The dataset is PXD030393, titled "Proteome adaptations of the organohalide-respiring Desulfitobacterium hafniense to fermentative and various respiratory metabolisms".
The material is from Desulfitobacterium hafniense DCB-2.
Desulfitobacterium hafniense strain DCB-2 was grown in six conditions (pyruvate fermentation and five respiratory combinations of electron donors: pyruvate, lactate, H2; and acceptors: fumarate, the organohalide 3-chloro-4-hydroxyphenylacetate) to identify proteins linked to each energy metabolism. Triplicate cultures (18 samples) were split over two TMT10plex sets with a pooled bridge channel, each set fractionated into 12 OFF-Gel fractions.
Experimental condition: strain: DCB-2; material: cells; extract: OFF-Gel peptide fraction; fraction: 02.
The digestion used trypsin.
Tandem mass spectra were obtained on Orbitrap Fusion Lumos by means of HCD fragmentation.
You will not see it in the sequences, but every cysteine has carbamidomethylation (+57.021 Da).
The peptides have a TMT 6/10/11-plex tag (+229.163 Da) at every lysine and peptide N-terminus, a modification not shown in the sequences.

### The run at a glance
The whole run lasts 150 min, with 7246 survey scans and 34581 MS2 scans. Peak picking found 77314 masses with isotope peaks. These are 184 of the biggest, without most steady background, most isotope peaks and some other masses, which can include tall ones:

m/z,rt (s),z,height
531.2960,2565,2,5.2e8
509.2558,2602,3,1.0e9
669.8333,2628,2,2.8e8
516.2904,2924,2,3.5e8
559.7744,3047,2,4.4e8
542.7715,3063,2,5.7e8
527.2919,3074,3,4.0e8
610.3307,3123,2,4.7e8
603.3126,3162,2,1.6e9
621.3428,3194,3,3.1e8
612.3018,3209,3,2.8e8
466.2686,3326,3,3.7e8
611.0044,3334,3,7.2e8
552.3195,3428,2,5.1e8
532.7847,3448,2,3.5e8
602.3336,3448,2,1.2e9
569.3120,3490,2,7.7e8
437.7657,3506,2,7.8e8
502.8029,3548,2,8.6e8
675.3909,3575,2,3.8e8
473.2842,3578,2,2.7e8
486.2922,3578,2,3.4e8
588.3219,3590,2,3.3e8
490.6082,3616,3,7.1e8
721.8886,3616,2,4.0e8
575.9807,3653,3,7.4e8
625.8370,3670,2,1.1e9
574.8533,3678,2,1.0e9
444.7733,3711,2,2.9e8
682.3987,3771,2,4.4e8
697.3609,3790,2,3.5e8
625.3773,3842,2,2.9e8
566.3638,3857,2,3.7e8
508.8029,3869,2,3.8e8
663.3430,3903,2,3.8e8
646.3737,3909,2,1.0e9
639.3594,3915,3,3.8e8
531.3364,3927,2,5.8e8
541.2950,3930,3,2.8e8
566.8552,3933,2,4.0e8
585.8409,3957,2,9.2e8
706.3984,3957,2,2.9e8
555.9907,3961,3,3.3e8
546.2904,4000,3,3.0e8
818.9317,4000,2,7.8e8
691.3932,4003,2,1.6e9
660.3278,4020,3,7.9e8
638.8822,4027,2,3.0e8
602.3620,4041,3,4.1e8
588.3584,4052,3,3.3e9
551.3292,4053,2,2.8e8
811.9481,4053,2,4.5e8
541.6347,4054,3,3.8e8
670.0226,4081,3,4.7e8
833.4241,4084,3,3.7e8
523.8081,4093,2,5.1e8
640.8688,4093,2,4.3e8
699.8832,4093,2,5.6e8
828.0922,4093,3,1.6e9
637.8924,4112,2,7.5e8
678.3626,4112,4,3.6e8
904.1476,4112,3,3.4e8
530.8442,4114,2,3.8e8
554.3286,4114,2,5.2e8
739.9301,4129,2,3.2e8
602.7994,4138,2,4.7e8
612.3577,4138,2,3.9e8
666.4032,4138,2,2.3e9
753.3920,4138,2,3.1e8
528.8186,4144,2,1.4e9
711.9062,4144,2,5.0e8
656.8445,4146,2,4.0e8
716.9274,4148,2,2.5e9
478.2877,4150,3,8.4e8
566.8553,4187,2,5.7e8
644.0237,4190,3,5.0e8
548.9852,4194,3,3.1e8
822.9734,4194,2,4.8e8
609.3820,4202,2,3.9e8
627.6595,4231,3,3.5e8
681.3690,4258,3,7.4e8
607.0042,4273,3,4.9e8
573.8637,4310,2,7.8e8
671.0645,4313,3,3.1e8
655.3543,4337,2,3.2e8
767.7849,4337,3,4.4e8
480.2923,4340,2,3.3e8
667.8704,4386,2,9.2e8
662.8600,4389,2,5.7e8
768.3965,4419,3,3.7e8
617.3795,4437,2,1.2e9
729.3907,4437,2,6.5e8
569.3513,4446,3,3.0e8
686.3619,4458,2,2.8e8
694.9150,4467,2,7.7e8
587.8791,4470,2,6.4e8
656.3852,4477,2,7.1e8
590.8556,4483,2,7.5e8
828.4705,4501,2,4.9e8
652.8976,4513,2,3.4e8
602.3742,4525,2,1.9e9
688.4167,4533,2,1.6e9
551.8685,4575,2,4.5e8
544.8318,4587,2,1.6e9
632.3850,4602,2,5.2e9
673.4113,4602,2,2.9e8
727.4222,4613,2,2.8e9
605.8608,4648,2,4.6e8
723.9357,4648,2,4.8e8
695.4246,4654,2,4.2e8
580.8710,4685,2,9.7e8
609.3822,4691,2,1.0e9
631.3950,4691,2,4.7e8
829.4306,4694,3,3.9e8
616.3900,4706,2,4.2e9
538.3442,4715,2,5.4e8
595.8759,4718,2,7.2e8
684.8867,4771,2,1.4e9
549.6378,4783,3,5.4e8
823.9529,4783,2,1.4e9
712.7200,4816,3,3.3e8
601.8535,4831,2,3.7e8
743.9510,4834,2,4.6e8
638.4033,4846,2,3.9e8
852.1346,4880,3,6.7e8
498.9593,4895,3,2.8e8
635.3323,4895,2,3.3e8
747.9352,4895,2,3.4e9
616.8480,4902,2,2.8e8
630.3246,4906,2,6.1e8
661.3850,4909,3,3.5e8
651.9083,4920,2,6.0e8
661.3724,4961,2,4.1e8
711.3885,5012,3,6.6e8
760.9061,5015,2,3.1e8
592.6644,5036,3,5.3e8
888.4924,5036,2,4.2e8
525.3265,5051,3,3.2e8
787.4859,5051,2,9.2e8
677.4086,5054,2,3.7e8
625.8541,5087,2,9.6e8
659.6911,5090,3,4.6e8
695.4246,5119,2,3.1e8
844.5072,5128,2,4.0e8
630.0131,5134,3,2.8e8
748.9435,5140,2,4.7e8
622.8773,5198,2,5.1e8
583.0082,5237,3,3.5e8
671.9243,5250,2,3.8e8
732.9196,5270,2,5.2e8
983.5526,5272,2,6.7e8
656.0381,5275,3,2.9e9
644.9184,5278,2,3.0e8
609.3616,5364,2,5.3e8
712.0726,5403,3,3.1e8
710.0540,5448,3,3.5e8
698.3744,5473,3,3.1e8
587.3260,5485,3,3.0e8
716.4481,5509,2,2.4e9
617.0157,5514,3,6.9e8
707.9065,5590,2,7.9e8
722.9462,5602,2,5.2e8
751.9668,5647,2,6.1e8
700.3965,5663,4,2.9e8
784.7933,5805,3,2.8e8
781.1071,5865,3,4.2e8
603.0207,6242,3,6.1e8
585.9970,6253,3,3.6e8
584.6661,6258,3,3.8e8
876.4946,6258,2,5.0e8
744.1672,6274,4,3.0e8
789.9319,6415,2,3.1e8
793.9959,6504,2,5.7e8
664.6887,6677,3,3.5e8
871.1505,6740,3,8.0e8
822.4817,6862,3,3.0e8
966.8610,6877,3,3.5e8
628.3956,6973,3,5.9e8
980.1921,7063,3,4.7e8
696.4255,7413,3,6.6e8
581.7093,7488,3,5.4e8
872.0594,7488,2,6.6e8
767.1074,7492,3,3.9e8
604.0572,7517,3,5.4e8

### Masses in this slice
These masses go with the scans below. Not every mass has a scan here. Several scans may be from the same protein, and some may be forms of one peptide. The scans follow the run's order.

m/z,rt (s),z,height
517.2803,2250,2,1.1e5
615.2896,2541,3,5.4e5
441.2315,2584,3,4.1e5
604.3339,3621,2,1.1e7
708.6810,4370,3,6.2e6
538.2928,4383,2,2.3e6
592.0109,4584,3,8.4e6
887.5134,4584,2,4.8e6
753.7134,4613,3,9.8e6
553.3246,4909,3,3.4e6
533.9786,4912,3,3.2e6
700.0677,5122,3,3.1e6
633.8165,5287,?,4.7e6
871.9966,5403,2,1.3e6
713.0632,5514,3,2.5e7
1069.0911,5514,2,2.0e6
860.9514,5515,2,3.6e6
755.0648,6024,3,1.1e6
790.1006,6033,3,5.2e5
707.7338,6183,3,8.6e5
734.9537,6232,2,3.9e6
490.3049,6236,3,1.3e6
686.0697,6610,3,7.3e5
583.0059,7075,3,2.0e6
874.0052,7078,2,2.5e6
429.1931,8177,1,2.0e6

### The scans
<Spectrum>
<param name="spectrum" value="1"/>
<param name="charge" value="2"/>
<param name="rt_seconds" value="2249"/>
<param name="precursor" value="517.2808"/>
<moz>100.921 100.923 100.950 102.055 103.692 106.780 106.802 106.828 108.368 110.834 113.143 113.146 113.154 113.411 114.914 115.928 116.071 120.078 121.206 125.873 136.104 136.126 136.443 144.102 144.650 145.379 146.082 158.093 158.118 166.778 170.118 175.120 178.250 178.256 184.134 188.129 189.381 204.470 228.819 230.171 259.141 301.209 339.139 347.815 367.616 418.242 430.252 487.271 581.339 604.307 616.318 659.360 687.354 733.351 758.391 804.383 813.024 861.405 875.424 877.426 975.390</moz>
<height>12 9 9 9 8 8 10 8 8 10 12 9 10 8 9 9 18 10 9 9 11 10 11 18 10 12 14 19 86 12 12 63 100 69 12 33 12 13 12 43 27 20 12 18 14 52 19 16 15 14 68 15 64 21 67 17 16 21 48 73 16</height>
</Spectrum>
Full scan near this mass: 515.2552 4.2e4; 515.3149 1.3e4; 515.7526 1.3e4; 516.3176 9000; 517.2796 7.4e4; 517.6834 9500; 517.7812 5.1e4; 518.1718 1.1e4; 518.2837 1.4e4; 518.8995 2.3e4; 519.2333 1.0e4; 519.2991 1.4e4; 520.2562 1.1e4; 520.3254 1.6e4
Fragment ions: E immonium = 102.055 | y1-17 = 158.093 | y1 = 175.120 | cleaved tag = 230.171 | y2-17 = 259.141 | b1 = 301.209 | y4 = 418.242 | b2 = 430.252 | b3 = 487.271 | y6 = 604.307 | b4 = 616.318 | a5 = 659.360 | b5 = 687.354 | y7 = 733.351 | b6 = 758.391
ID: AEGEAATR, probability 0.95
From: FAD dependent oxidoreductase (Dhaf_3145, B8G1B5)

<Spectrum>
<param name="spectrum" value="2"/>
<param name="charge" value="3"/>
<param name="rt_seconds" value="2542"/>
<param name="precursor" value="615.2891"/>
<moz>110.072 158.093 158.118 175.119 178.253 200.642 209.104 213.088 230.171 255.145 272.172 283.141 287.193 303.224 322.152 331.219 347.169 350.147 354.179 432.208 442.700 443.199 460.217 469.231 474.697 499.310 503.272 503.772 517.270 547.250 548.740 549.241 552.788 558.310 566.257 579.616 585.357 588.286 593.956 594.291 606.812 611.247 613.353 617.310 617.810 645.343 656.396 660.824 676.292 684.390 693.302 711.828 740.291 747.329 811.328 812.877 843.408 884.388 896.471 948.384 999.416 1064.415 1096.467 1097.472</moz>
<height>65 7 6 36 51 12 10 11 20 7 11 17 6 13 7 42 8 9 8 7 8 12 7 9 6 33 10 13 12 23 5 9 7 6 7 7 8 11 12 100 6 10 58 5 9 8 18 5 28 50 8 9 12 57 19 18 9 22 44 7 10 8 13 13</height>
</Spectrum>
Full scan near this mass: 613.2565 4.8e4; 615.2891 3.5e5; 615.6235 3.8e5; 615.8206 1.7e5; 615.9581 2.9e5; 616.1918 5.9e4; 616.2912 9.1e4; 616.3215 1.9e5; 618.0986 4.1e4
Fragment ions: H immonium = 110.072 | y1-17 = 158.093 | y1 = 175.119 | cleaved tag = 230.171 | int. PAN = 283.141 | a1 = 303.224 | b1 = 331.219 | int. PDH = 350.147 | int. PANA = 354.179 | y8-64^2 = 442.700 | y4-64 = 460.217 | y8^2 = 474.697 | b3 = 499.310 | b8^2 = 517.270 | y5-64 = 547.250 | b9^2 = 552.788 | int. PANAPD = 566.257 | a4 = 585.357 | prec-64^3 = 593.956 | y5 = 611.247 | b4 = 613.353 | b10^2 = 617.310 | a5 = 656.396 | b11^2 = 660.824 | y6-64 = 676.292 | b5 = 684.390 | y6 = 740.291 | y7-64 = 747.329 | y7 = 811.328 | y8-64 = 884.388 | b7 = 896.471 | y8 = 948.384 | y9-64 = 999.416 | y10-64 = 1096.467 | y10-64 13C = 1097.472
ID: TPANAPDHAQ[Deamidated]SSM[Oxidation]DR, probability 0.99
From: AAA ATPase (Dhaf_2042, B8FRU1)

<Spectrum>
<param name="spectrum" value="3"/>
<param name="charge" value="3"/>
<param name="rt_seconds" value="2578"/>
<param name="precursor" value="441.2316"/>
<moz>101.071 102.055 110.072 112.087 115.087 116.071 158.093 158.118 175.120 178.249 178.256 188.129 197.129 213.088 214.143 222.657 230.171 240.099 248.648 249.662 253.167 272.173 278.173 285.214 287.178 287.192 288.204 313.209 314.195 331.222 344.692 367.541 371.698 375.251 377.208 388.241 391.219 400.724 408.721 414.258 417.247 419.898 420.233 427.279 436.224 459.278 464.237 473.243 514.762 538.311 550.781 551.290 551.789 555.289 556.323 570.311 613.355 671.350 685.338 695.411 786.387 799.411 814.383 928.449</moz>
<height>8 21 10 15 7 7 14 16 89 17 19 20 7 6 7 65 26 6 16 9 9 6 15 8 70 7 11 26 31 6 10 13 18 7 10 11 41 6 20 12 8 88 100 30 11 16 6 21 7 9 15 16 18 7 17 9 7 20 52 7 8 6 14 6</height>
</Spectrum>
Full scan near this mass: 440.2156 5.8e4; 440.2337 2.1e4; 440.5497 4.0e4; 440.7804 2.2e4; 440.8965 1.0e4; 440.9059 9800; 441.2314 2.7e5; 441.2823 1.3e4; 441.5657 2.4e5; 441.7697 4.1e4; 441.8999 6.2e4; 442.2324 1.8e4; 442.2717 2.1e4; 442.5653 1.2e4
Fragment ions: Q immonium = 101.071 | E immonium = 102.055 | R-17 immonium = 112.087 | y1-17 = 158.093 | y1 = 175.120 | y3-17^2 = 214.143 | y3^2 = 222.657 | cleaved tag = 230.171 | y4-18^2 = 278.173 | y4^2 = 287.178 | y2-18 = 313.209 | y2-17 = 314.195 | y2 = 331.222 | y5^2 = 344.692 | b1 = 377.208 | y6^2 = 408.721 | prec-64^3 = 419.898 | prec-64^3 13C = 420.233 | y3-17 = 427.279 | y7-18^2 = 464.237 | y7^2 = 473.243 | y4-17 = 556.323 | b3-64 = 570.311 | y5-17 = 671.350 | b4-64 = 685.338 | y6-17 = 799.411 | b5-64 = 814.383 | y7-17 = 928.449
ID: M[Oxidation]EQDELRR, probability 0.99
From: FAD dependent oxidoreductase (Dhaf_3145, B8G1B5)

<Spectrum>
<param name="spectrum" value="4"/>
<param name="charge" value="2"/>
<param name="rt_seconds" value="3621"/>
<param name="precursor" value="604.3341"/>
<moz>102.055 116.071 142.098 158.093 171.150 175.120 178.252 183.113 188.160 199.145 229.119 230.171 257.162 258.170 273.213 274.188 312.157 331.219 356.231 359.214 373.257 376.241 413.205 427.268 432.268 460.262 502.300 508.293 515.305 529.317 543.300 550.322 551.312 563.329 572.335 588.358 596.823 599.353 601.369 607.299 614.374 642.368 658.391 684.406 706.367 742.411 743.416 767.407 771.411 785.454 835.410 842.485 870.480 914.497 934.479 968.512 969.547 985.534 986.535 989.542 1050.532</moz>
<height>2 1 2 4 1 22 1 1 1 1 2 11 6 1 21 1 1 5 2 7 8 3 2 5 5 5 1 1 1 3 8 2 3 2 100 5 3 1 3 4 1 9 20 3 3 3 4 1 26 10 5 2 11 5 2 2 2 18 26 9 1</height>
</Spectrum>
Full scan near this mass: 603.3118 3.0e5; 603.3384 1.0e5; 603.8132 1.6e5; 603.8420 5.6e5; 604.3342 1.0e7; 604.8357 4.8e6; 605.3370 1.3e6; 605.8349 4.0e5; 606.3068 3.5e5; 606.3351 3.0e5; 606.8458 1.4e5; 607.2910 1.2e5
Fragment ions: E immonium = 102.055 | y1-17 = 158.093 | y1 = 175.120 | cleaved tag = 230.171 | y2-17 = 257.162 | y2 = 274.188 | a1 = 331.219 | y3-17 = 356.231 | b1 = 359.214 | y3 = 373.257 | a2 = 432.268 | b2 = 460.262 | y4 = 502.300 | b3-64 = 543.300 | prec-64^2 = 572.335 | y5 = 601.369 | b3 = 607.299 | b4-64 = 642.368 | y6-64 = 684.406 | b4 = 706.367 | b5-64 = 771.411 | y7-64 = 785.454 | b5 = 835.410 | b6-64 = 870.480 | b6 = 934.479 | b7-64 = 969.547
ID: ETM[Oxidation]VEVVR, probability 0.99
From: Imidazole glycerol phosphate synthase subunit HisF (hisF, B8FP24)

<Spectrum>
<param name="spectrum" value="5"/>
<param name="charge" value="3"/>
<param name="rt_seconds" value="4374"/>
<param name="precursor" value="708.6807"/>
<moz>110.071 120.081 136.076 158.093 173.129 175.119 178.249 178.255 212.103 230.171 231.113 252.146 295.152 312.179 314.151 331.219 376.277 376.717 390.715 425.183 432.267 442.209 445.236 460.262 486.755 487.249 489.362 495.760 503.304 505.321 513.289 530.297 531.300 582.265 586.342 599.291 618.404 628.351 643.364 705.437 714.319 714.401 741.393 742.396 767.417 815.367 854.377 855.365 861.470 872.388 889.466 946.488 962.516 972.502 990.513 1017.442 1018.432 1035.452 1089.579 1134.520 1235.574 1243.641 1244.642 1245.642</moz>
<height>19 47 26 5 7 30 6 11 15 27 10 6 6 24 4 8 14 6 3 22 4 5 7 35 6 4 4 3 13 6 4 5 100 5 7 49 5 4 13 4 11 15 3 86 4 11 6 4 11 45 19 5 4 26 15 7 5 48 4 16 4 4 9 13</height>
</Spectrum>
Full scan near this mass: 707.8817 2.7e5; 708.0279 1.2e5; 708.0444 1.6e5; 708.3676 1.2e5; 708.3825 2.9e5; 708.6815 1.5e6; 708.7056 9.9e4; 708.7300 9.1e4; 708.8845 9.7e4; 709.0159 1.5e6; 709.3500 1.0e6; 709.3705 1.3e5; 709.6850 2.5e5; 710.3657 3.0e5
Fragment ions: H immonium = 110.071 | F immonium = 120.081 | Y immonium = 136.076 | y1-17 = 158.093 | y1 = 175.119 | int. PN = 212.103 | cleaved tag = 230.171 | y2-17 = 295.152 | y2 = 312.179 | b1 = 331.219 | int. GTEH = 425.183 | a2 = 432.267 | b2 = 460.262 | a3 = 503.304 | b3-18 = 513.289 | b3 = 531.300 | y5-17 = 582.265 | y5 = 599.291 | b4 = 628.351 | y6 = 714.319 | a5 = 714.401 | b5 = 742.396 | y7 = 815.367 | y8-18 = 854.377 | y8-17 = 855.365 | a6 = 861.470 | y8 = 872.388 | b6 = 889.466 | a7 = 962.516 | b7-18 = 972.502 | b7 = 990.513 | y9-18 = 1017.442 | y9-17 = 1018.432 | y9 = 1035.452 | b8 = 1089.579 | y10 = 1134.520 | y11 = 1235.574
ID: TEAPNFTVYGTDGTEHR, probability 0.99
From: Alkyl hydroperoxide reductase/ Thiol specific antioxidant/ Mal allergen (Dhaf_2283, B8FSV3)

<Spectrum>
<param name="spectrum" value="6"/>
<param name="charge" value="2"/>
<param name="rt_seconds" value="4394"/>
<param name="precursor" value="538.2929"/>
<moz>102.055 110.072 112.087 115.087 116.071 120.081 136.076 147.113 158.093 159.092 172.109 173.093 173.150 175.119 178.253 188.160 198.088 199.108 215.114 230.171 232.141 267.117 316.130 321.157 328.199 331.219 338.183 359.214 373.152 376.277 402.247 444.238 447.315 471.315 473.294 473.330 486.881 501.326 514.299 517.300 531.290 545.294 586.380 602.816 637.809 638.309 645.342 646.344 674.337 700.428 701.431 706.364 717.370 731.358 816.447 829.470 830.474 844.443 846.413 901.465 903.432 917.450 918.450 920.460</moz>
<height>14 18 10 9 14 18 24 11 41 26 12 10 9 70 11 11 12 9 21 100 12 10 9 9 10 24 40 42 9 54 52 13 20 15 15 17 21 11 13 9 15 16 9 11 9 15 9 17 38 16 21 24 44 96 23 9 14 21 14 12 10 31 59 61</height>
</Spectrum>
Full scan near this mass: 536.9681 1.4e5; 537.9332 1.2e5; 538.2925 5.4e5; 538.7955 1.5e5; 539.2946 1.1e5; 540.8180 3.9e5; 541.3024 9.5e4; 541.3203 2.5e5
Fragment ions: E immonium = 102.055 | R-17 immonium = 112.087 | y1-17 = 158.093 | W immonium = 159.092 | y1 = 175.119 | y2-17 = 215.114 | cleaved tag = 230.171 | y2 = 232.141 | y3-17 = 328.199 | a1 = 331.219 | b1 = 359.214 | int. WEG = 373.152 | y4 = 402.247 | a2 = 517.300 | y5 = 531.290 | b2 = 545.294 | a3 = 646.344 | b3 = 674.337 | y6 = 717.370 | b4 = 731.358 | a5 = 816.447 | b5 = 844.443 | b6 = 901.465
ID: EWEGLGR, probability 0.99
From: FAD dependent oxidoreductase (Dhaf_3145, B8G1B5)

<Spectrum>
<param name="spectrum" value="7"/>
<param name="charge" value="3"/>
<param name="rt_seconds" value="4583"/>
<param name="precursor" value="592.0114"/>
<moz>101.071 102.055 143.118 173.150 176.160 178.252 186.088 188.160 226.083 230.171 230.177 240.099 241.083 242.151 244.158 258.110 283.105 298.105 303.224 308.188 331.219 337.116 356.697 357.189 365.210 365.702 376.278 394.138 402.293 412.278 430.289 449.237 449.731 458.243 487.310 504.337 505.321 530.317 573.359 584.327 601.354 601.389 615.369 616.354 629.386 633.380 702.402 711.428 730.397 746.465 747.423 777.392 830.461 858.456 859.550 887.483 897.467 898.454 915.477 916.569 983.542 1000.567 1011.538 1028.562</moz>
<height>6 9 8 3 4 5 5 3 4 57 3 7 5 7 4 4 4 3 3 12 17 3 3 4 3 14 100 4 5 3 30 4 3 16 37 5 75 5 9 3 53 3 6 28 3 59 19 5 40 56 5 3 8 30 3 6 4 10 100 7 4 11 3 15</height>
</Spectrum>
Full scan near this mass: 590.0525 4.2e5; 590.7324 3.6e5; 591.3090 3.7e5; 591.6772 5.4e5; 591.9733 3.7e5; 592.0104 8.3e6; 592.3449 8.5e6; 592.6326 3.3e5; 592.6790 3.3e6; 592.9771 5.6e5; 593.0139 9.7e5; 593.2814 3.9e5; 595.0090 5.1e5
Fragment ions: Q immonium = 101.071 | E immonium = 102.055 | int. QG = 186.088 | cleaved tag = 230.171 | int. EQ-18 = 240.099 | int. LQ = 242.151 | y2-18^2 = 244.158 | int. EQ = 258.110 | a1 = 303.224 | y3-18^2 = 308.188 | b1 = 331.219 | y1 = 376.278 | a2 = 402.293 | b2-18 = 412.278 | b2 = 430.289 | b3 = 487.310 | y2 = 505.321 | a4 = 573.359 | b4-17 = 584.327 | b4 = 601.354 | y3-18 = 615.369 | y3-17 = 616.354 | y3 = 633.380 | a5 = 702.402 | b5 = 730.397 | y4 = 746.465 | a6 = 830.461 | b6 = 858.456 | y5 = 859.550 | a7 = 887.483 | b7-18 = 897.467 | b7-17 = 898.454 | b7 = 915.477 | y6 = 916.569 | a8 = 1000.567 | b8-17 = 1011.538 | b8 = 1028.562
ID: TVGNEQGILQEK, probability 0.99
From: AAA ATPase (Dhaf_2042, B8FRU1)

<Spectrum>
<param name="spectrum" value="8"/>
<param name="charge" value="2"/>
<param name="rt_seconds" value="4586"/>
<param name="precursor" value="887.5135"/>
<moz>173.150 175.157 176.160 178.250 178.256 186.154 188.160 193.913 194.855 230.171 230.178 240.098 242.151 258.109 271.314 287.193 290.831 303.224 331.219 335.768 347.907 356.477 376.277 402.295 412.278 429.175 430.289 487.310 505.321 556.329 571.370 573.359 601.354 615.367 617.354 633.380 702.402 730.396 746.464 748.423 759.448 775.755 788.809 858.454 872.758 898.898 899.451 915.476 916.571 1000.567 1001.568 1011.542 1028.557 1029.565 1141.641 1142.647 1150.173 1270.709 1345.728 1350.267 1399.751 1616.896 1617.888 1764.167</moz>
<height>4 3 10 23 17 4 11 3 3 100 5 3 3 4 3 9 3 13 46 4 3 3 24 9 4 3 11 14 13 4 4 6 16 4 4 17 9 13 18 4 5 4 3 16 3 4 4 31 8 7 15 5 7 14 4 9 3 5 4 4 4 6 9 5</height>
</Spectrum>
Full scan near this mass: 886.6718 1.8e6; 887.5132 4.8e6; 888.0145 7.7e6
Same neutral mass as scan 7, at another charge and at about the same time. The peaks in common include scan 7's b6, b7, b8, y1, y2, y3, y4 and y6.
Fragment ions: cleaved tag = 230.171 | int. EQ-18 = 240.098 | int. LQ = 242.151 | int. EQ = 258.109 | a1 = 303.224 | b1 = 331.219 | y1 = 376.277 | a2 = 402.295 | b2-18 = 412.278 | int. GNEQ = 429.175 | b2 = 430.289 | b3 = 487.310 | y2 = 505.321 | a4 = 573.359 | b4 = 601.354 | y3-18 = 615.367 | y3 = 633.380 | a5 = 702.402 | b5 = 730.396 | y4 = 746.464 | b6 = 858.454 | b7 = 915.476 | y6 = 916.571 | a8 = 1000.567 | b8-17 = 1011.542 | b8 = 1028.557 | b9 = 1141.641
ID: TVGNEQGILQEK, probability 0.99
From: AAA ATPase (Dhaf_2042, B8FRU1)

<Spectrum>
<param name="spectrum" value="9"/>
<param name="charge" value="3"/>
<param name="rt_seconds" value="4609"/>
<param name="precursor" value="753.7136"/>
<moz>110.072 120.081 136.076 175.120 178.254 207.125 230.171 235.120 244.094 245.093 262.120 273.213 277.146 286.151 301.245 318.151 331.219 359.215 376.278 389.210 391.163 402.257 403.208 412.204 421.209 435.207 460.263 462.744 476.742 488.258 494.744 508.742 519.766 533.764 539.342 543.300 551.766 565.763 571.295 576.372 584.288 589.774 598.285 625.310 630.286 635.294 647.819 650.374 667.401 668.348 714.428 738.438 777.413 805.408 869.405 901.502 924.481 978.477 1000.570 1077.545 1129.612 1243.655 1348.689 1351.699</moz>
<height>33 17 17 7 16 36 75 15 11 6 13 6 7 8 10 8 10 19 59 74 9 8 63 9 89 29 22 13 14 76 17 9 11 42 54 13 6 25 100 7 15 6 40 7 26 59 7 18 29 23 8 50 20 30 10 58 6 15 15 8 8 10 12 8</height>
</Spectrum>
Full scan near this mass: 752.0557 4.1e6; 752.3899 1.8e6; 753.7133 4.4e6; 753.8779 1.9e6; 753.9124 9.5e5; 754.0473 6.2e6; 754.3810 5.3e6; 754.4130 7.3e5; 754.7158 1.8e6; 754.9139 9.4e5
Fragment ions: H immonium = 110.072 | F immonium = 120.081 | Y immonium = 136.076 | int. PH-28 = 207.125 | cleaved tag = 230.171 | int. PH = 235.120 | int. NE = 244.094 | int. FN = 262.120 | a1 = 331.219 | b1 = 359.215 | y1 = 376.278 | int. FNE = 391.163 | b5^2 = 435.207 | a2 = 460.263 | b2 = 488.258 | b6^2 = 508.742 | y2 = 539.342 | b7^2 = 565.763 | b3-64 = 571.295 | b8^2 = 630.286 | b3 = 635.294 | y3-17 = 650.374 | y3 = 667.401 | b4-64 = 668.348 | y4 = 738.438 | b5-64 = 805.408 | b5 = 869.405 | y5 = 901.502 | y6 = 1000.570 | y7 = 1129.612 | y8 = 1243.655
ID: EEM[Oxidation]PHFNEVYAQYK, probability 0.99
From: Alkyl hydroperoxide reductase/ Thiol specific antioxidant/ Mal allergen (Dhaf_2283, B8FSV3)

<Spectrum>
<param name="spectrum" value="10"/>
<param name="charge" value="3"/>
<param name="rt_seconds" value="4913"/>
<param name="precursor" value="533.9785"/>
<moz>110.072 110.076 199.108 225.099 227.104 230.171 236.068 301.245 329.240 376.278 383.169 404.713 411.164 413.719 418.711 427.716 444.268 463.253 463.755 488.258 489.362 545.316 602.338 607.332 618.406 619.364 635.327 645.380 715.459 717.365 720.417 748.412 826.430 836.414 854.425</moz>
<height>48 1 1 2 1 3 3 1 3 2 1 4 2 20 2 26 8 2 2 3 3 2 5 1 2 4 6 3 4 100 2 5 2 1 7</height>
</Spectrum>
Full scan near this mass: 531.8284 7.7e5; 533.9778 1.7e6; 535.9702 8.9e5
Fragment ions: H immonium = 110.072 | cleaved tag = 230.171 | y1 = 376.278 | b2 = 488.258 | y2 = 489.362 | a3 = 607.332 | y3 = 618.406 | b3 = 635.327 | y4 = 715.459 | a4 = 720.417 | b4 = 748.412
ID: EEFLHPELK, probability 0.99
From: Nitroreductase (Dhaf_2590, B8FVA8)

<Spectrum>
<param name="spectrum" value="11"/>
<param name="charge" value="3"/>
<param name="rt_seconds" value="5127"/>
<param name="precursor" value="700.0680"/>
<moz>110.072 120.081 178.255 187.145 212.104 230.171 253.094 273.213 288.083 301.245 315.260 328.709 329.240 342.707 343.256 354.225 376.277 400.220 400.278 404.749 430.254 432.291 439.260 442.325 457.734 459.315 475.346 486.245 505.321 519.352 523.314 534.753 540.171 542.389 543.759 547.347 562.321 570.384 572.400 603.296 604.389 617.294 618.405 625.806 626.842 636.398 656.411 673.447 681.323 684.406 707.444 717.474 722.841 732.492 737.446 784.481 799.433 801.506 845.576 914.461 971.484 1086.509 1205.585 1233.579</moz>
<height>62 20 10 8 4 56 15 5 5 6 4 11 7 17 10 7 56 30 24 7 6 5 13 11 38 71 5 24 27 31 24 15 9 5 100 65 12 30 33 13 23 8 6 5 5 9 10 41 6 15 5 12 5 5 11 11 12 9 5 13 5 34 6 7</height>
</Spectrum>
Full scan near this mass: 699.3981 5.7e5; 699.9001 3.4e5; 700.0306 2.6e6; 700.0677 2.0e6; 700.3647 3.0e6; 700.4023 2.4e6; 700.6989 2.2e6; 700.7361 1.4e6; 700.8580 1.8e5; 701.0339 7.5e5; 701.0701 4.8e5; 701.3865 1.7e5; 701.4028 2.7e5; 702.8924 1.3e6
Fragment ions: H immonium = 110.072 | cleaved tag = 230.171 | a1 = 301.245 | b1 = 329.240 | b4^2 = 354.225 | y1 = 376.277 | b5^2 = 404.749 | b6-18^2 = 439.260 | b2 = 442.325 | y2 = 505.321 | a3 = 542.389 | b8^2 = 562.321 | b3 = 570.384 | y3 = 604.389 | b9^2 = 626.842 | b4 = 707.444 | y4 = 717.474
ID: VLQHTSLDEELVEK, probability 0.99
From: Stage 0 sporulation protein A homolog (Dhaf_4304, B8FUN9)
Further peaks fit a co-eluting peptide: LGFHDDGDFQTIM[Oxidation]K, 3+, precursor 700.03. Ions: b2 = 400.278 | y2 = 523.314 | b3 = 547.347 | y3 = 636.398 | b4 = 684.406 | y4 = 737.446 | b5 = 799.433 | b6 = 914.461 | b7 = 971.484 | b8 = 1086.509 | b9 = 1233.579

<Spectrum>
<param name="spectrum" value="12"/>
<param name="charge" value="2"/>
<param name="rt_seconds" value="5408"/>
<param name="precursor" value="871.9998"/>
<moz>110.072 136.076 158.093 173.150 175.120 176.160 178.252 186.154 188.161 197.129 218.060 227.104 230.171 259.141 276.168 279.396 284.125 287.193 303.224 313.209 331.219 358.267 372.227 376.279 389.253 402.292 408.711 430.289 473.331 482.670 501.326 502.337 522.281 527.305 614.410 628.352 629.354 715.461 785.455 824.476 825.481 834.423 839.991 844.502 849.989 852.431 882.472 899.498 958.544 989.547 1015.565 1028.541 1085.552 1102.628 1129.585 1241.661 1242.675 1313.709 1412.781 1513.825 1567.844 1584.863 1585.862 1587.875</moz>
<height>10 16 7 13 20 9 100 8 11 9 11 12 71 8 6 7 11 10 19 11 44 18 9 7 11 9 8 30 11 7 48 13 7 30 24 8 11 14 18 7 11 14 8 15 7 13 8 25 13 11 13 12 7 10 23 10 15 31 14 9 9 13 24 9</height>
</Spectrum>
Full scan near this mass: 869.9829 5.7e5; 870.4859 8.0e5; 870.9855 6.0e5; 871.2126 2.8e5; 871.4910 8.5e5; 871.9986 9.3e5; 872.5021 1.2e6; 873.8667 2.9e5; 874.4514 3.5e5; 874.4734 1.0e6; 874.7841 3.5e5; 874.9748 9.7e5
Fragment ions: y1-17 = 158.093 | y1 = 175.120 | int. PE = 227.104 | cleaved tag = 230.171 | y2-17 = 259.141 | y2 = 276.168 | int. GPE = 284.125 | a1 = 303.224 | b1 = 331.219 | y3-17 = 372.227 | y3 = 389.253 | a2 = 402.292 | b2 = 430.289 | a3 = 473.331 | b3 = 501.326 | y4 = 502.337 | b4 = 614.410 | b5 = 715.461 | y7 = 785.455 | b6 = 844.502 | y8-17 = 882.472 | y8 = 899.498 | b7 = 958.544 | b8 = 1015.565 | y9 = 1028.541 | y10 = 1129.585 | b10 = 1241.661 | y11 = 1242.675 | y12 = 1313.709 | y13 = 1412.781
ID: TVAITENGPEILTR, probability 0.99
From: Methionine aminopeptidase (map, B8G1Y8)

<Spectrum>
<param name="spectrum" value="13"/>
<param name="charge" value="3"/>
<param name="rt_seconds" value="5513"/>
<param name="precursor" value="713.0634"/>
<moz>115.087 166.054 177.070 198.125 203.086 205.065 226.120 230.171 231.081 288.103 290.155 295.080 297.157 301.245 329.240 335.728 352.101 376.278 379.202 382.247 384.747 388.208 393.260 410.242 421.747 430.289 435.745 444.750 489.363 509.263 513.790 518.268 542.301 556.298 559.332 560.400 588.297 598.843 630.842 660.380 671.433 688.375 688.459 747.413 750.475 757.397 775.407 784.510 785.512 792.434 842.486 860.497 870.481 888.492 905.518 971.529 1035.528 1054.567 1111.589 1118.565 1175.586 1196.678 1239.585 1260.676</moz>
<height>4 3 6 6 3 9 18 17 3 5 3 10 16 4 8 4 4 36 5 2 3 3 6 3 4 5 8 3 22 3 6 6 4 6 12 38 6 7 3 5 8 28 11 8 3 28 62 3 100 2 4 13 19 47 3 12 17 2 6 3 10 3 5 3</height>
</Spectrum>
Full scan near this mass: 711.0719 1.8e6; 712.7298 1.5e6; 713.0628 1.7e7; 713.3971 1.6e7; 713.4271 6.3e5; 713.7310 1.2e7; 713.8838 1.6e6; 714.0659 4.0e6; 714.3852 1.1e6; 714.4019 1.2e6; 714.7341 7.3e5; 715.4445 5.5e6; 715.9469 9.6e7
Fragment ions: int. M[Oxidation]G-28 = 177.070 | int. PQ-28 = 198.125 | int. M[Oxidation]G = 205.065 | int. PQ = 226.120 | cleaved tag = 230.171 | int. M[Oxidation]M[Oxidation] = 295.080 | int. PQA = 297.157 | a1 = 301.245 | b1 = 329.240 | int. M[Oxidation]M[Oxidation]G = 352.101 | y1 = 376.278 | y5-17^2 = 384.747 | y5^2 = 393.260 | int. IPQA = 410.242 | b2 = 430.289 | y2 = 489.363 | b3 = 559.332 | y3 = 560.400 | a4 = 660.380 | y4-17 = 671.433 | b4 = 688.375 | y4 = 688.459 | a5 = 747.413 | b5-18 = 757.397 | b5 = 775.407 | y5 = 785.512 | a6 = 860.497 | b6-18 = 870.481 | b6 = 888.492 | b7-64 = 971.529 | b7 = 1035.528 | b8-64 = 1118.565 | b9-64 = 1175.586 | b9 = 1239.585
ID: VTEESLM[Oxidation]M[Oxidation]GIPQAIK, probability 0.99
From: Methionine aminopeptidase (map, B8G1Y8)

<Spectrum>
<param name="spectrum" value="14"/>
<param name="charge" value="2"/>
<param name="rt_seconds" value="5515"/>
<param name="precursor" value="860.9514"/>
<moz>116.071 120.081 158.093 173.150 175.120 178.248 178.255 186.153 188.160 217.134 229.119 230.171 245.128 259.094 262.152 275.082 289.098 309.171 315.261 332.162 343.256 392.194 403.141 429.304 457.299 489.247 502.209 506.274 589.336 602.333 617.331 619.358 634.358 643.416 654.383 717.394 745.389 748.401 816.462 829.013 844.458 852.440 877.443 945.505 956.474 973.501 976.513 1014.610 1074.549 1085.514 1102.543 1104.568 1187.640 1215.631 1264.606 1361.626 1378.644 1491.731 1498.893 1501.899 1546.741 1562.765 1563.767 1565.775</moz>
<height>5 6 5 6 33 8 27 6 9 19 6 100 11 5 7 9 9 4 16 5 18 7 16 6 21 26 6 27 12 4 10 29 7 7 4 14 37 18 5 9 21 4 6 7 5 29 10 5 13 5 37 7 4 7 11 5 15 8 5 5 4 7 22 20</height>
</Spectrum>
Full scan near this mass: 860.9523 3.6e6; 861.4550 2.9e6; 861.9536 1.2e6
Fragment ions: F immonium = 120.081 | y1-17 = 158.093 | y1 = 175.120 | int. VE = 229.119 | cleaved tag = 230.171 | y2-17 = 245.128 | int. EE = 259.094 | y2 = 262.152 | int. NC = 275.082 | int. CQ = 289.098 | a1 = 315.261 | int. PFS = 332.162 | b1 = 343.256 | y3-17 = 392.194 | int. NCQ = 403.141 | a2 = 429.304 | b2 = 457.299 | y4-17 = 489.247 | int. NCQV = 502.209 | y4 = 506.274 | a3 = 589.336 | y5-17 = 602.333 | b3 = 617.331 | y5 = 619.358 | a4 = 717.394 | b4 = 745.389 | y6 = 748.401 | a5 = 816.462 | b5 = 844.458 | prec-17^2 = 852.440 | y7 = 877.443 | a6 = 945.505 | b6-17 = 956.474 | b6 = 973.501 | y8 = 976.513 | a7 = 1074.549 | b7-17 = 1085.514 | b7 = 1102.543 | y9 = 1104.568 | a8 = 1187.640 | b8 = 1215.631 | y10 = 1264.606 | y11-17 = 1361.626 | y11 = 1378.644
ID: LNCQVEELPFSR, probability 0.99
From: FAD dependent oxidoreductase (Dhaf_3145, B8G1B5)

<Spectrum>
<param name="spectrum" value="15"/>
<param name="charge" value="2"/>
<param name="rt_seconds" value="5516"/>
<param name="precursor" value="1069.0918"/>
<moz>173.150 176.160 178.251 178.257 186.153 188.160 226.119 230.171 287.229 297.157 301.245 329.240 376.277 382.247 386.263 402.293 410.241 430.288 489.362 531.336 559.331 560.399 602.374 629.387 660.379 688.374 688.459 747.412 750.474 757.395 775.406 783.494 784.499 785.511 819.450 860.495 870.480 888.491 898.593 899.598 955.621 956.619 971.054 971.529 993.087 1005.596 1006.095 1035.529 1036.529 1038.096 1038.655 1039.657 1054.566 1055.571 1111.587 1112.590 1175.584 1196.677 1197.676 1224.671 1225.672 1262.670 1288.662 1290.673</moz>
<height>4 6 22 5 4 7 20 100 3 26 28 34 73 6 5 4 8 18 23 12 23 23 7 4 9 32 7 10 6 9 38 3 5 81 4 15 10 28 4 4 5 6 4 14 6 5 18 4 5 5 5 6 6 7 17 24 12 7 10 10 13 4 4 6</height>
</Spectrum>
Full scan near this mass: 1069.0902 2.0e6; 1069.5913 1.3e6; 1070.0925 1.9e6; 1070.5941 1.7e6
Same neutral mass as scan 13, at another charge and at about the same time. Shared peaks include scan 13's b5, b6, b7, y1, y2, y3, y4 and y5.
Fragment ions: int. PQ = 226.119 | cleaved tag = 230.171 | int. PQA = 297.157 | a1 = 301.245 | b1 = 329.240 | y1 = 376.277 | a2 = 402.293 | int. IPQA = 410.241 | b2 = 430.288 | y2 = 489.362 | a3 = 531.336 | b3 = 559.331 | y3 = 560.399 | a4 = 660.379 | b4 = 688.374 | y4 = 688.459 | a5 = 747.412 | b5-18 = 757.395 | b5 = 775.406 | y5 = 785.511 | a6 = 860.495 | b6-18 = 870.480 | b6 = 888.491 | y6 = 898.593 | y7 = 955.621 | b7-64 = 971.529 | b7 = 1035.529 | y8-64 = 1038.655 | b9-64 = 1175.584 | b10-64 = 1288.662
ID: VTEESLM[Oxidation]M[Oxidation]GIPQAIK, probability 0.99
From: Methionine aminopeptidase (map, B8G1Y8)

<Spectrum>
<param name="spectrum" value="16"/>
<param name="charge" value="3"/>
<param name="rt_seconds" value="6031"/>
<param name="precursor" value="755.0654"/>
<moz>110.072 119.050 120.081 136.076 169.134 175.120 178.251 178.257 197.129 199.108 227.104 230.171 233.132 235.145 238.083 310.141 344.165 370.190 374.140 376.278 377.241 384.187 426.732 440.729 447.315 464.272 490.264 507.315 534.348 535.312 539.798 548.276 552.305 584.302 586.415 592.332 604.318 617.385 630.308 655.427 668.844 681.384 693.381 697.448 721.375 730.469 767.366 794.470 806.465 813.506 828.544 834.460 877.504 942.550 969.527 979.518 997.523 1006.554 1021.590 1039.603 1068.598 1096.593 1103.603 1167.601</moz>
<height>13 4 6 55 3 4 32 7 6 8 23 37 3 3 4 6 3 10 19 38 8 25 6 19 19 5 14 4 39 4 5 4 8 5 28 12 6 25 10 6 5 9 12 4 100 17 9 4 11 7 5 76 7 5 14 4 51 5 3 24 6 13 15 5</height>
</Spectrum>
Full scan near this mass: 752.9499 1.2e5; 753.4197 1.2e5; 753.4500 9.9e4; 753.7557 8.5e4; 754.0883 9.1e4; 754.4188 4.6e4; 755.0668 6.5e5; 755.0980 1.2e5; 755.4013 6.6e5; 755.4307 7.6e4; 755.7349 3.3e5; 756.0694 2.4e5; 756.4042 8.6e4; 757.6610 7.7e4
Fragment ions: F immonium = 120.081 | Y immonium = 136.076 | int. VP-28 = 169.134 | int. VP = 197.129 | int. PE-28 = 199.108 | int. PE = 227.104 | cleaved tag = 230.171 | int. PEM[Oxidation] = 374.140 | y1 = 376.278 | b1 = 377.241 | y2 = 447.315 | b2 = 464.272 | a3 = 507.315 | y3 = 534.348 | b3 = 535.312 | y8-64^2 = 552.305 | y8^2 = 584.302 | b4 = 592.332 | y4-64 = 617.385 | y4 = 681.384 | a5 = 693.381 | b5 = 721.375 | y5-64 = 730.469 | y5 = 794.470 | a6 = 806.465 | b6 = 834.460 | y6-64 = 877.504 | a7 = 969.527 | b7-18 = 979.518 | b7 = 997.523 | y7-64 = 1006.554 | a8 = 1068.598 | b8 = 1096.593 | y8-64 = 1103.603 | y8 = 1167.601
ID: FSAGEIYVPEM[Oxidation]LM[Oxidation]SAK, probability 0.99
From: Cobalamin B12-binding domain protein (Dhaf_1895, B8FQP6)

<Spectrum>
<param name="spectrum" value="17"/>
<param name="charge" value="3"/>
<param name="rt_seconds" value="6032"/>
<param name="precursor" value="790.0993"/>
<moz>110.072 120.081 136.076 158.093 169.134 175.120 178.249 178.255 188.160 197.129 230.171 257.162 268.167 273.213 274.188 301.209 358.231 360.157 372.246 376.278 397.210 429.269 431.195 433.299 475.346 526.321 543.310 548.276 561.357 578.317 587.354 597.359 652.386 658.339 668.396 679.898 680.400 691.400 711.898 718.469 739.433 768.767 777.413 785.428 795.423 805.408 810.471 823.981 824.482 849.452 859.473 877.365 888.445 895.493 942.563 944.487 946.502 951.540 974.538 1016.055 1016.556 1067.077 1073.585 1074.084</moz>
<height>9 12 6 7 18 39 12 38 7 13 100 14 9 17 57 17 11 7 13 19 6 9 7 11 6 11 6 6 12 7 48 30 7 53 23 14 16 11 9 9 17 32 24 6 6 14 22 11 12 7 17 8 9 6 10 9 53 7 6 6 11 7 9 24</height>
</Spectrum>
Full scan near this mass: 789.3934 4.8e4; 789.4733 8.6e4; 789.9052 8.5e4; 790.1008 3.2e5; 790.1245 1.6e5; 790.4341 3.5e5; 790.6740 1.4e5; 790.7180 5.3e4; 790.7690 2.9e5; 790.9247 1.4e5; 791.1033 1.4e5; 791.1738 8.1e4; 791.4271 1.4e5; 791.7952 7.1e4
Fragment ions: F immonium = 120.081 | y1-17 = 158.093 | y1 = 175.120 | cleaved tag = 230.171 | y2-17 = 257.162 | a1 = 273.213 | y2 = 274.188 | b1 = 301.209 | b2 = 358.231 | int. PFD = 360.157 | b3 = 429.269 | int. PFDA = 431.195 | b4 = 543.310 | y5 = 587.354 | y9^2 = 652.386 | b5 = 658.339 | b9^2 = 711.898 | prec-64^3 = 768.767 | a6 = 777.413 | b6 = 805.408 | y7 = 849.452 | b7-64 = 888.445 | y8 = 946.502
ID: AGANDFM[Oxidation]IKPFDALEVR, probability 0.99
From: Stage 0 sporulation protein A homolog (Dhaf_1567, B8FP92)

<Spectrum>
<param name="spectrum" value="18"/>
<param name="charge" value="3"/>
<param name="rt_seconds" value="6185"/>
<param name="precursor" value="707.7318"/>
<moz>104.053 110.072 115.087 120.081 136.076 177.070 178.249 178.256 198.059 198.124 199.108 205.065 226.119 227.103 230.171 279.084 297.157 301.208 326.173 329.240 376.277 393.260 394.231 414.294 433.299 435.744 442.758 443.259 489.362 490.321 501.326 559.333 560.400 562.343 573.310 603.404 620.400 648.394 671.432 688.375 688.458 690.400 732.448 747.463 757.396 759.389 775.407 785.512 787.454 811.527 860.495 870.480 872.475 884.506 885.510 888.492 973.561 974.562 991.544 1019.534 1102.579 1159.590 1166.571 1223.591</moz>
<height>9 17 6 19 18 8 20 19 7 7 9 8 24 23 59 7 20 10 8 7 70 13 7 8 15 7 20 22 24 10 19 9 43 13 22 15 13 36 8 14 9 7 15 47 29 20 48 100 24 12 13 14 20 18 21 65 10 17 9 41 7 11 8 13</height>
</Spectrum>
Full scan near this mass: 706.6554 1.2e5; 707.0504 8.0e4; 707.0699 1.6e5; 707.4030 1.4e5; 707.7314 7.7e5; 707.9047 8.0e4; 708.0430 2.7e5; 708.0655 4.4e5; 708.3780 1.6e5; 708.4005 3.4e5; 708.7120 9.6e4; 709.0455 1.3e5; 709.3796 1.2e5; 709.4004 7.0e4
Compared with scan 13, this peptide measures about 15.99 Da lighter. The peaks in common include that scan's b5, b6, y1, y2, y3, y4, y5 and y5^2. Shifted by that mass: that scan's b7 to 1019.534, b9 to 1223.591.
Fragment ions: M immonium = 104.053 | int. M[Oxidation]G-28 = 177.070 | int. PQ-28 = 198.124 | int. M[Oxidation]G = 205.065 | int. PQ = 226.119 | cleaved tag = 230.171 | int. MM[Oxidation] = 279.084 | int. PQA = 297.157 | b1 = 329.240 | y1 = 376.277 | y5^2 = 393.260 | y2 = 489.362 | b3 = 559.333 | y3 = 560.400 | y4-17 = 671.432 | b4 = 688.375 | y4 = 688.458 | b5-18 = 757.396 | b5 = 775.407 | y5 = 785.512 | a6 = 860.495 | b6-18 = 870.480 | b6 = 888.492 | a7 = 991.544 | b7 = 1019.534 | b9-64 = 1159.590 | b8 = 1166.571 | b9 = 1223.591
ID: VTEESLMM[Oxidation]GIPQAIK, probability 0.98
From: Methionine aminopeptidase (map, B8G1Y8)

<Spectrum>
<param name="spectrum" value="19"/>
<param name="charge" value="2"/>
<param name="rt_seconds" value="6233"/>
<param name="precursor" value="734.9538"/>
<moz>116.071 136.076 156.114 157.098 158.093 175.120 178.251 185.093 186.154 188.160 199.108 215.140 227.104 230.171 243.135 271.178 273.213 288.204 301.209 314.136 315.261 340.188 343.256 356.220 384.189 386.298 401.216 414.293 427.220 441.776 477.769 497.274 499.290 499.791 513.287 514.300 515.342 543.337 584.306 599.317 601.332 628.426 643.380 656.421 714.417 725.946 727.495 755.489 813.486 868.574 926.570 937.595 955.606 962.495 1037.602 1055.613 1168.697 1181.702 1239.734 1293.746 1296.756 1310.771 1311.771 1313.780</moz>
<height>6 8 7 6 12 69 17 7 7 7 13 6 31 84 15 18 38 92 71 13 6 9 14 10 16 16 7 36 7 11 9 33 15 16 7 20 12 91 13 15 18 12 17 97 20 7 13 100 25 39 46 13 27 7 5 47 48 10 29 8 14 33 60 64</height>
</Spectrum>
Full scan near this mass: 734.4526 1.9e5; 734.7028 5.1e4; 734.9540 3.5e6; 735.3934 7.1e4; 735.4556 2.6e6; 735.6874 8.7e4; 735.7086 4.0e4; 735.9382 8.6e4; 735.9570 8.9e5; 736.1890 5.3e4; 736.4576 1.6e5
Fragment ions: int. SP-28 = 157.098 | y1-17 = 158.093 | y1 = 175.120 | int. SP = 185.093 | int. PE-28 = 199.108 | int. IE-28 = 215.140 | int. PE = 227.104 | cleaved tag = 230.171 | int. IE = 243.135 | y2-17 = 271.178 | a1 = 273.213 | y2 = 288.204 | b1 = 301.209 | int. SPE = 314.136 | int. PEI = 340.188 | int. IEL = 356.220 | a2 = 386.298 | b2 = 414.293 | int. ISPE = 427.220 | y4-17 = 497.274 | y4 = 514.300 | a3 = 515.342 | b3 = 543.337 | y5-17 = 584.306 | y5 = 601.332 | a4 = 628.426 | b4 = 656.421 | y6 = 714.417 | prec-18^2 = 725.946 | a5 = 727.495 | b5 = 755.489 | y7 = 813.486 | b6 = 868.574 | y8 = 926.570 | b7-18 = 937.595 | b7 = 955.606 | y9-18 = 1037.602 | y9 = 1055.613 | y10 = 1168.697 | b9 = 1181.702
ID: AIELVISPEIR, probability 0.99
From: FAD dependent oxidoreductase (Dhaf_3145, B8G1B5)

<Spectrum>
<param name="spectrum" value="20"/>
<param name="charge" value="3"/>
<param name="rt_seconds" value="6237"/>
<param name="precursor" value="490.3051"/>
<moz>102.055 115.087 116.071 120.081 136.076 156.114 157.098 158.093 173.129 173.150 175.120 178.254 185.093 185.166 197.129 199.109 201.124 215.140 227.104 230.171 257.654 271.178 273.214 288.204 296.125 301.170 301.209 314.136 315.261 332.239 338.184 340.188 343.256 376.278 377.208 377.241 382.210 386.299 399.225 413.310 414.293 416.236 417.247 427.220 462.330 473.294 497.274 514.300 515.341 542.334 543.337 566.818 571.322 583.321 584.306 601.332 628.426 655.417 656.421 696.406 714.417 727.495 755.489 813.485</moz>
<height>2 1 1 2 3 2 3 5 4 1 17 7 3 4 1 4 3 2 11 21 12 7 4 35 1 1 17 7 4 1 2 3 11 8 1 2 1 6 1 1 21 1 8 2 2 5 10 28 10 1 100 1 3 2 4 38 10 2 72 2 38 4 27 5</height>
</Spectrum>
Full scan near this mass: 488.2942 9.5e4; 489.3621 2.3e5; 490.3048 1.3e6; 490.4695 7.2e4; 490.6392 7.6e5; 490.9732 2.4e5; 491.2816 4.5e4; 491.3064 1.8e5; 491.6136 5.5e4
The same neutral mass as scan 19, at another charge and at about the same time. The peaks in common include scan 19's b4, b5, y1, y2, y4, y5, y6 and y7.
Fragment ions: E immonium = 102.055 | int. SP-28 = 157.098 | y1-17 = 158.093 | int. IS-28 = 173.129 | y1 = 175.120 | int. SP = 185.093 | int. PE-28 = 199.109 | int. IS = 201.124 | int. PE = 227.104 | cleaved tag = 230.171 | y4^2 = 257.654 | y2-17 = 271.178 | a1 = 273.214 | y2 = 288.204 | int. SPE-18 = 296.125 | y5^2 = 301.170 | b1 = 301.209 | int. SPE = 314.136 | int. PEI = 340.188 | a2 = 386.299 | b2 = 414.293 | y3 = 417.247 | int. ISPE = 427.220 | y4-17 = 497.274 | y4 = 514.300 | a3 = 515.341 | b3 = 543.337 | y5-18 = 583.321 | y5-17 = 584.306 | y5 = 601.332 | a4 = 628.426 | b4 = 656.421 | y6-18 = 696.406 | y6 = 714.417 | a5 = 727.495 | b5 = 755.489 | y7 = 813.485
ID: AIELVISPEIR, probability 0.99
From: FAD dependent oxidoreductase (Dhaf_3145, B8G1B5)

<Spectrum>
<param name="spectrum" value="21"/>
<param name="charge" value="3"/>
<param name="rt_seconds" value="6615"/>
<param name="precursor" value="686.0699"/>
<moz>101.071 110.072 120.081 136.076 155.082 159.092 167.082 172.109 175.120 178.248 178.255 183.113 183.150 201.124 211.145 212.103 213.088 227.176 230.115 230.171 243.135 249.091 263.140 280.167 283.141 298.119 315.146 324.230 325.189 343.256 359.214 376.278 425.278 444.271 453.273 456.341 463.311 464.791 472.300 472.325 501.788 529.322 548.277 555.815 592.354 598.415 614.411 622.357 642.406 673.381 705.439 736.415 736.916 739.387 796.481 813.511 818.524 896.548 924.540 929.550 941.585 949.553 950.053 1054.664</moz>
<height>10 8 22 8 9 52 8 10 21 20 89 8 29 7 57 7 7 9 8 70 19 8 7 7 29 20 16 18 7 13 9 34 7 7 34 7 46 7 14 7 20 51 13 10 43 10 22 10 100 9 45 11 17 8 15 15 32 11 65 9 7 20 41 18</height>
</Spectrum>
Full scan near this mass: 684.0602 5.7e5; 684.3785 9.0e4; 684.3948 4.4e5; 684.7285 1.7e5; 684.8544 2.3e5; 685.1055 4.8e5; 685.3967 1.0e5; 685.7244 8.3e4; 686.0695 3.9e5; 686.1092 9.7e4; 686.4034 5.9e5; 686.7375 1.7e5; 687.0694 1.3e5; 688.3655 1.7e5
Fragment ions: Q immonium = 101.071 | W immonium = 159.092 | cleaved tag = 230.171 | int. PGQ = 283.141 | int. GLPG = 325.189 | b1 = 359.214 | y1 = 376.278 | y2 = 463.311 | y6-18^2 = 464.791 | b2 = 472.300 | b3 = 529.322 | y3 = 592.354 | a4 = 614.411 | y8-17^2 = 622.357 | b4 = 642.406 | y4 = 705.439 | b6 = 796.481 | y5 = 818.524 | a7 = 896.548 | b7 = 924.540 | y6-17 = 929.550
ID: ELGLPGQWQIIESK, probability 0.99
From: Nitroreductase (Dhaf_2590, B8FVA8)

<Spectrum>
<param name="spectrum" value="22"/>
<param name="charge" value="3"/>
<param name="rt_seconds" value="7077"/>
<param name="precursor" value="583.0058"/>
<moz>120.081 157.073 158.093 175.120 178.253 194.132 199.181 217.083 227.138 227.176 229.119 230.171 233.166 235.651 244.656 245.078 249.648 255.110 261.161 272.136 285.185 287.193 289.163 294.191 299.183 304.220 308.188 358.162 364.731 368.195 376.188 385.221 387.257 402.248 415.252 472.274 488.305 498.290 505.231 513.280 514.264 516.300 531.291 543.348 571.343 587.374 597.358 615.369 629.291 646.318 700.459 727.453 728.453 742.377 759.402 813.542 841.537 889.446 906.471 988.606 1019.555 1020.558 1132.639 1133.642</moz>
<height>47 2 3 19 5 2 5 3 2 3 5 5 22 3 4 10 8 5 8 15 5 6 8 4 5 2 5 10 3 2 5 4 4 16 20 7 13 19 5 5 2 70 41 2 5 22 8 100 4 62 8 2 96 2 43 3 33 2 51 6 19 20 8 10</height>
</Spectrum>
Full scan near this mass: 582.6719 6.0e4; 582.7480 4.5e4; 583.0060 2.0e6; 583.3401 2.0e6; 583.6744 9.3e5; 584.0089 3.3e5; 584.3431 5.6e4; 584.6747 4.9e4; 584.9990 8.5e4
Fragment ions: F immonium = 120.081 | y1-17 = 158.093 | y1 = 175.120 | int. LL-28 = 199.181 | int. DE-28 = 217.083 | int. LL = 227.176 | int. ID = 229.119 | cleaved tag = 230.171 | int. LF-28 = 233.166 | int. DE = 245.078 | int. LF = 261.161 | y2-17 = 272.136 | b1 = 287.193 | y2 = 289.163 | int. IDE = 358.162 | int. FID = 376.188 | y3-17 = 385.221 | a2 = 387.257 | y3 = 402.248 | b2 = 415.252 | a3 = 488.305 | b3-18 = 498.290 | int. FIDE = 505.231 | y4-18 = 513.280 | y4-17 = 514.264 | b3 = 516.300 | y4 = 531.291 | a4 = 587.374 | b4-18 = 597.358 | b4 = 615.369 | y5-17 = 629.291 | y5 = 646.318 | a5 = 700.459 | b5 = 728.453 | y6-17 = 742.377 | y6 = 759.402 | a6 = 813.542 | b6 = 841.537 | y7-17 = 889.446 | y7 = 906.471 | b7 = 988.606 | y8 = 1019.555 | y8 13C = 1020.558 | y9 = 1132.639 | y9 13C = 1133.642
ID: GQTVLLFIDEINR, probability 0.99
From: AAA ATPase (Dhaf_2042, B8FRU1)

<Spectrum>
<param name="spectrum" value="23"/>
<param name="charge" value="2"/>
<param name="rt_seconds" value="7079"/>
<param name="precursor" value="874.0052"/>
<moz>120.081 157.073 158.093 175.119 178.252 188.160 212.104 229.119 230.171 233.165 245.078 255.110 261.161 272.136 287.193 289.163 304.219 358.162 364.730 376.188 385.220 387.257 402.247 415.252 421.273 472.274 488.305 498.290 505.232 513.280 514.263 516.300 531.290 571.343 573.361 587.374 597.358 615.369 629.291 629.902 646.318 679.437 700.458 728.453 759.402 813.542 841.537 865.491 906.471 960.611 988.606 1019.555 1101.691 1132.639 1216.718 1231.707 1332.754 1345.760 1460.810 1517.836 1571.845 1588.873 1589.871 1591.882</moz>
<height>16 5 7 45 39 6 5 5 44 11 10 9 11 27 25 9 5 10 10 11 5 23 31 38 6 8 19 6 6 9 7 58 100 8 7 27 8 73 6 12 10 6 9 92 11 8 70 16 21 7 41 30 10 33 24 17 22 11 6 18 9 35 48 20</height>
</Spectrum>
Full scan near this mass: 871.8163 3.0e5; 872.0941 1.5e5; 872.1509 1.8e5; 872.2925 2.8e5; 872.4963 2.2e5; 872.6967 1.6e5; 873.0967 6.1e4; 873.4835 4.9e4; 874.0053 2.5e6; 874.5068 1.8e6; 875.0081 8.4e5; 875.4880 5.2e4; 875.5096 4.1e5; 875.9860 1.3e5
Same neutral mass as scan 22, in a different charge state and at about the same time. The peaks in common include that scan's y2, y3, y4, y5, y6, y7, y8 and y9.
Fragment ions: F immonium = 120.081 | y1-17 = 158.093 | y1 = 175.119 | int. ID = 229.119 | cleaved tag = 230.171 | int. LF-28 = 233.165 | int. DE = 245.078 | int. LF = 261.161 | y2-17 = 272.136 | b1 = 287.193 | y2 = 289.163 | int. IDE = 358.162 | int. FID = 376.188 | y3-17 = 385.220 | a2 = 387.257 | y3 = 402.247 | b2 = 415.252 | a3 = 488.305 | b3-18 = 498.290 | int. FIDE = 505.232 | y4-18 = 513.280 | y4-17 = 514.263 | b3 = 516.300 | y4 = 531.290 | a4 = 587.374 | b4-18 = 597.358 | b4 = 615.369 | y5-17 = 629.291 | y5 = 646.318 | a5 = 700.458 | b5 = 728.453 | y6 = 759.402 | a6 = 813.542 | b6 = 841.537 | prec-17^2 = 865.491 | y7 = 906.471 | a7 = 960.611 | b7 = 988.606 | y8 = 1019.555 | b8 = 1101.691 | y9 = 1132.639 | b9 = 1216.718 | y10 = 1231.707 | y11 = 1332.754 | b10 = 1345.760 | y12 = 1460.810
ID: GQTVLLFIDEINR, probability 0.99
From: AAA ATPase (Dhaf_2042, B8FRU1)

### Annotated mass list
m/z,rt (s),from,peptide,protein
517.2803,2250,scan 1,AEGEAATR,FAD dependent oxidoreductase (B8G1B5)
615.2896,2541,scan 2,TPANAPDHAQ[Deamidated]SSM[Oxidation]DR,AAA ATPase (B8FRU1)
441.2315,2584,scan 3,M[Oxidation]EQDELRR,FAD dependent oxidoreductase (B8G1B5)
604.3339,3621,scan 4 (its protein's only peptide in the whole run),ETM[Oxidation]VEVVR,hisF (rests on one peptide)
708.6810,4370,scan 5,TEAPNFTVYGTDGTEHR,Alkyl hydroperoxide reductase/ Thiol specific antioxidant/ Mal allergen (B8FSV3)
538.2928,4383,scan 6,EWEGLGR,FAD dependent oxidoreductase (B8G1B5)
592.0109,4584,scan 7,TVGNEQGILQEK,AAA ATPase (B8FRU1)
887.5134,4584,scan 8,TVGNEQGILQEK,AAA ATPase (B8FRU1)
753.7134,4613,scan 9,EEM[Oxidation]PHFNEVYAQYK,Alkyl hydroperoxide reductase/ Thiol specific antioxidant/ Mal allergen (B8FSV3)
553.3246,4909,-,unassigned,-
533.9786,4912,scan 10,EEFLHPELK,Nitroreductase (B8FVA8)
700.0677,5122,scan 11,VLQHTSLDEELVEK,Stage 0 sporulation protein A homolog (B8FUN9)
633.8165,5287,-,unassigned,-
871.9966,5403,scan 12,TVAITENGPEILTR,map
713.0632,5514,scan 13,VTEESLM[Oxidation]M[Oxidation]GIPQAIK,map
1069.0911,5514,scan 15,VTEESLM[Oxidation]M[Oxidation]GIPQAIK,map
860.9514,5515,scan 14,LNCQVEELPFSR,FAD dependent oxidoreductase (B8G1B5)
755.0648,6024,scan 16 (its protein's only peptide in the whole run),FSAGEIYVPEM[Oxidation]LM[Oxidation]SAK,Cobalamin B12-binding domain protein (B8FQP6) (rests on one peptide)
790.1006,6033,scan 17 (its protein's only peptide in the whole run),AGANDFM[Oxidation]IKPFDALEVR,Stage 0 sporulation protein A homolog (B8FP92) (rests on one peptide)
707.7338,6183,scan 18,VTEESLMM[Oxidation]GIPQAIK,map
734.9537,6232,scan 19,AIELVISPEIR,FAD dependent oxidoreductase (B8G1B5)
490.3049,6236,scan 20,AIELVISPEIR,FAD dependent oxidoreductase (B8G1B5)
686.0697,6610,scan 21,ELGLPGQWQIIESK,Nitroreductase (B8FVA8)
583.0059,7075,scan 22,GQTVLLFIDEINR,AAA ATPase (B8FRU1)
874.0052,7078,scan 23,GQTVLLFIDEINR,AAA ATPase (B8FRU1)
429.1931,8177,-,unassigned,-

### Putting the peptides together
- Scans 1, 3, 6, 14, 19 and 20: 5 peptides of FAD dependent oxidoreductase (Dhaf_3145, B8G1B5). These scans cover residues 5-12, 491-497, 565-576, 640-647 and 683-693 of its 769 residues.
- Scans 2, 7, 8, 22 and 23: 3 peptides of AAA ATPase (Dhaf_2042, B8FRU1). These scans cover residues 85-96, 117-129 and 333-347 of its 396 residues.
- Scans 5 and 9: 2 peptides of Alkyl hydroperoxide reductase/ Thiol specific antioxidant/ Mal allergen (Dhaf_2283, B8FSV3). These scans cover residues 61-77 and 100-113 of its 199 residues.
- Scans 10 and 21: 2 peptides of Nitroreductase (Dhaf_2590, B8FVA8). These scans cover residues 25-33 and 255-268 of its 287 residues.
- Scans 12, 13, 15 and 18: 2 peptides of Methionine aminopeptidase (map, B8G1Y8). These scans cover residues 125-139 and 234-247 of its 248 residues.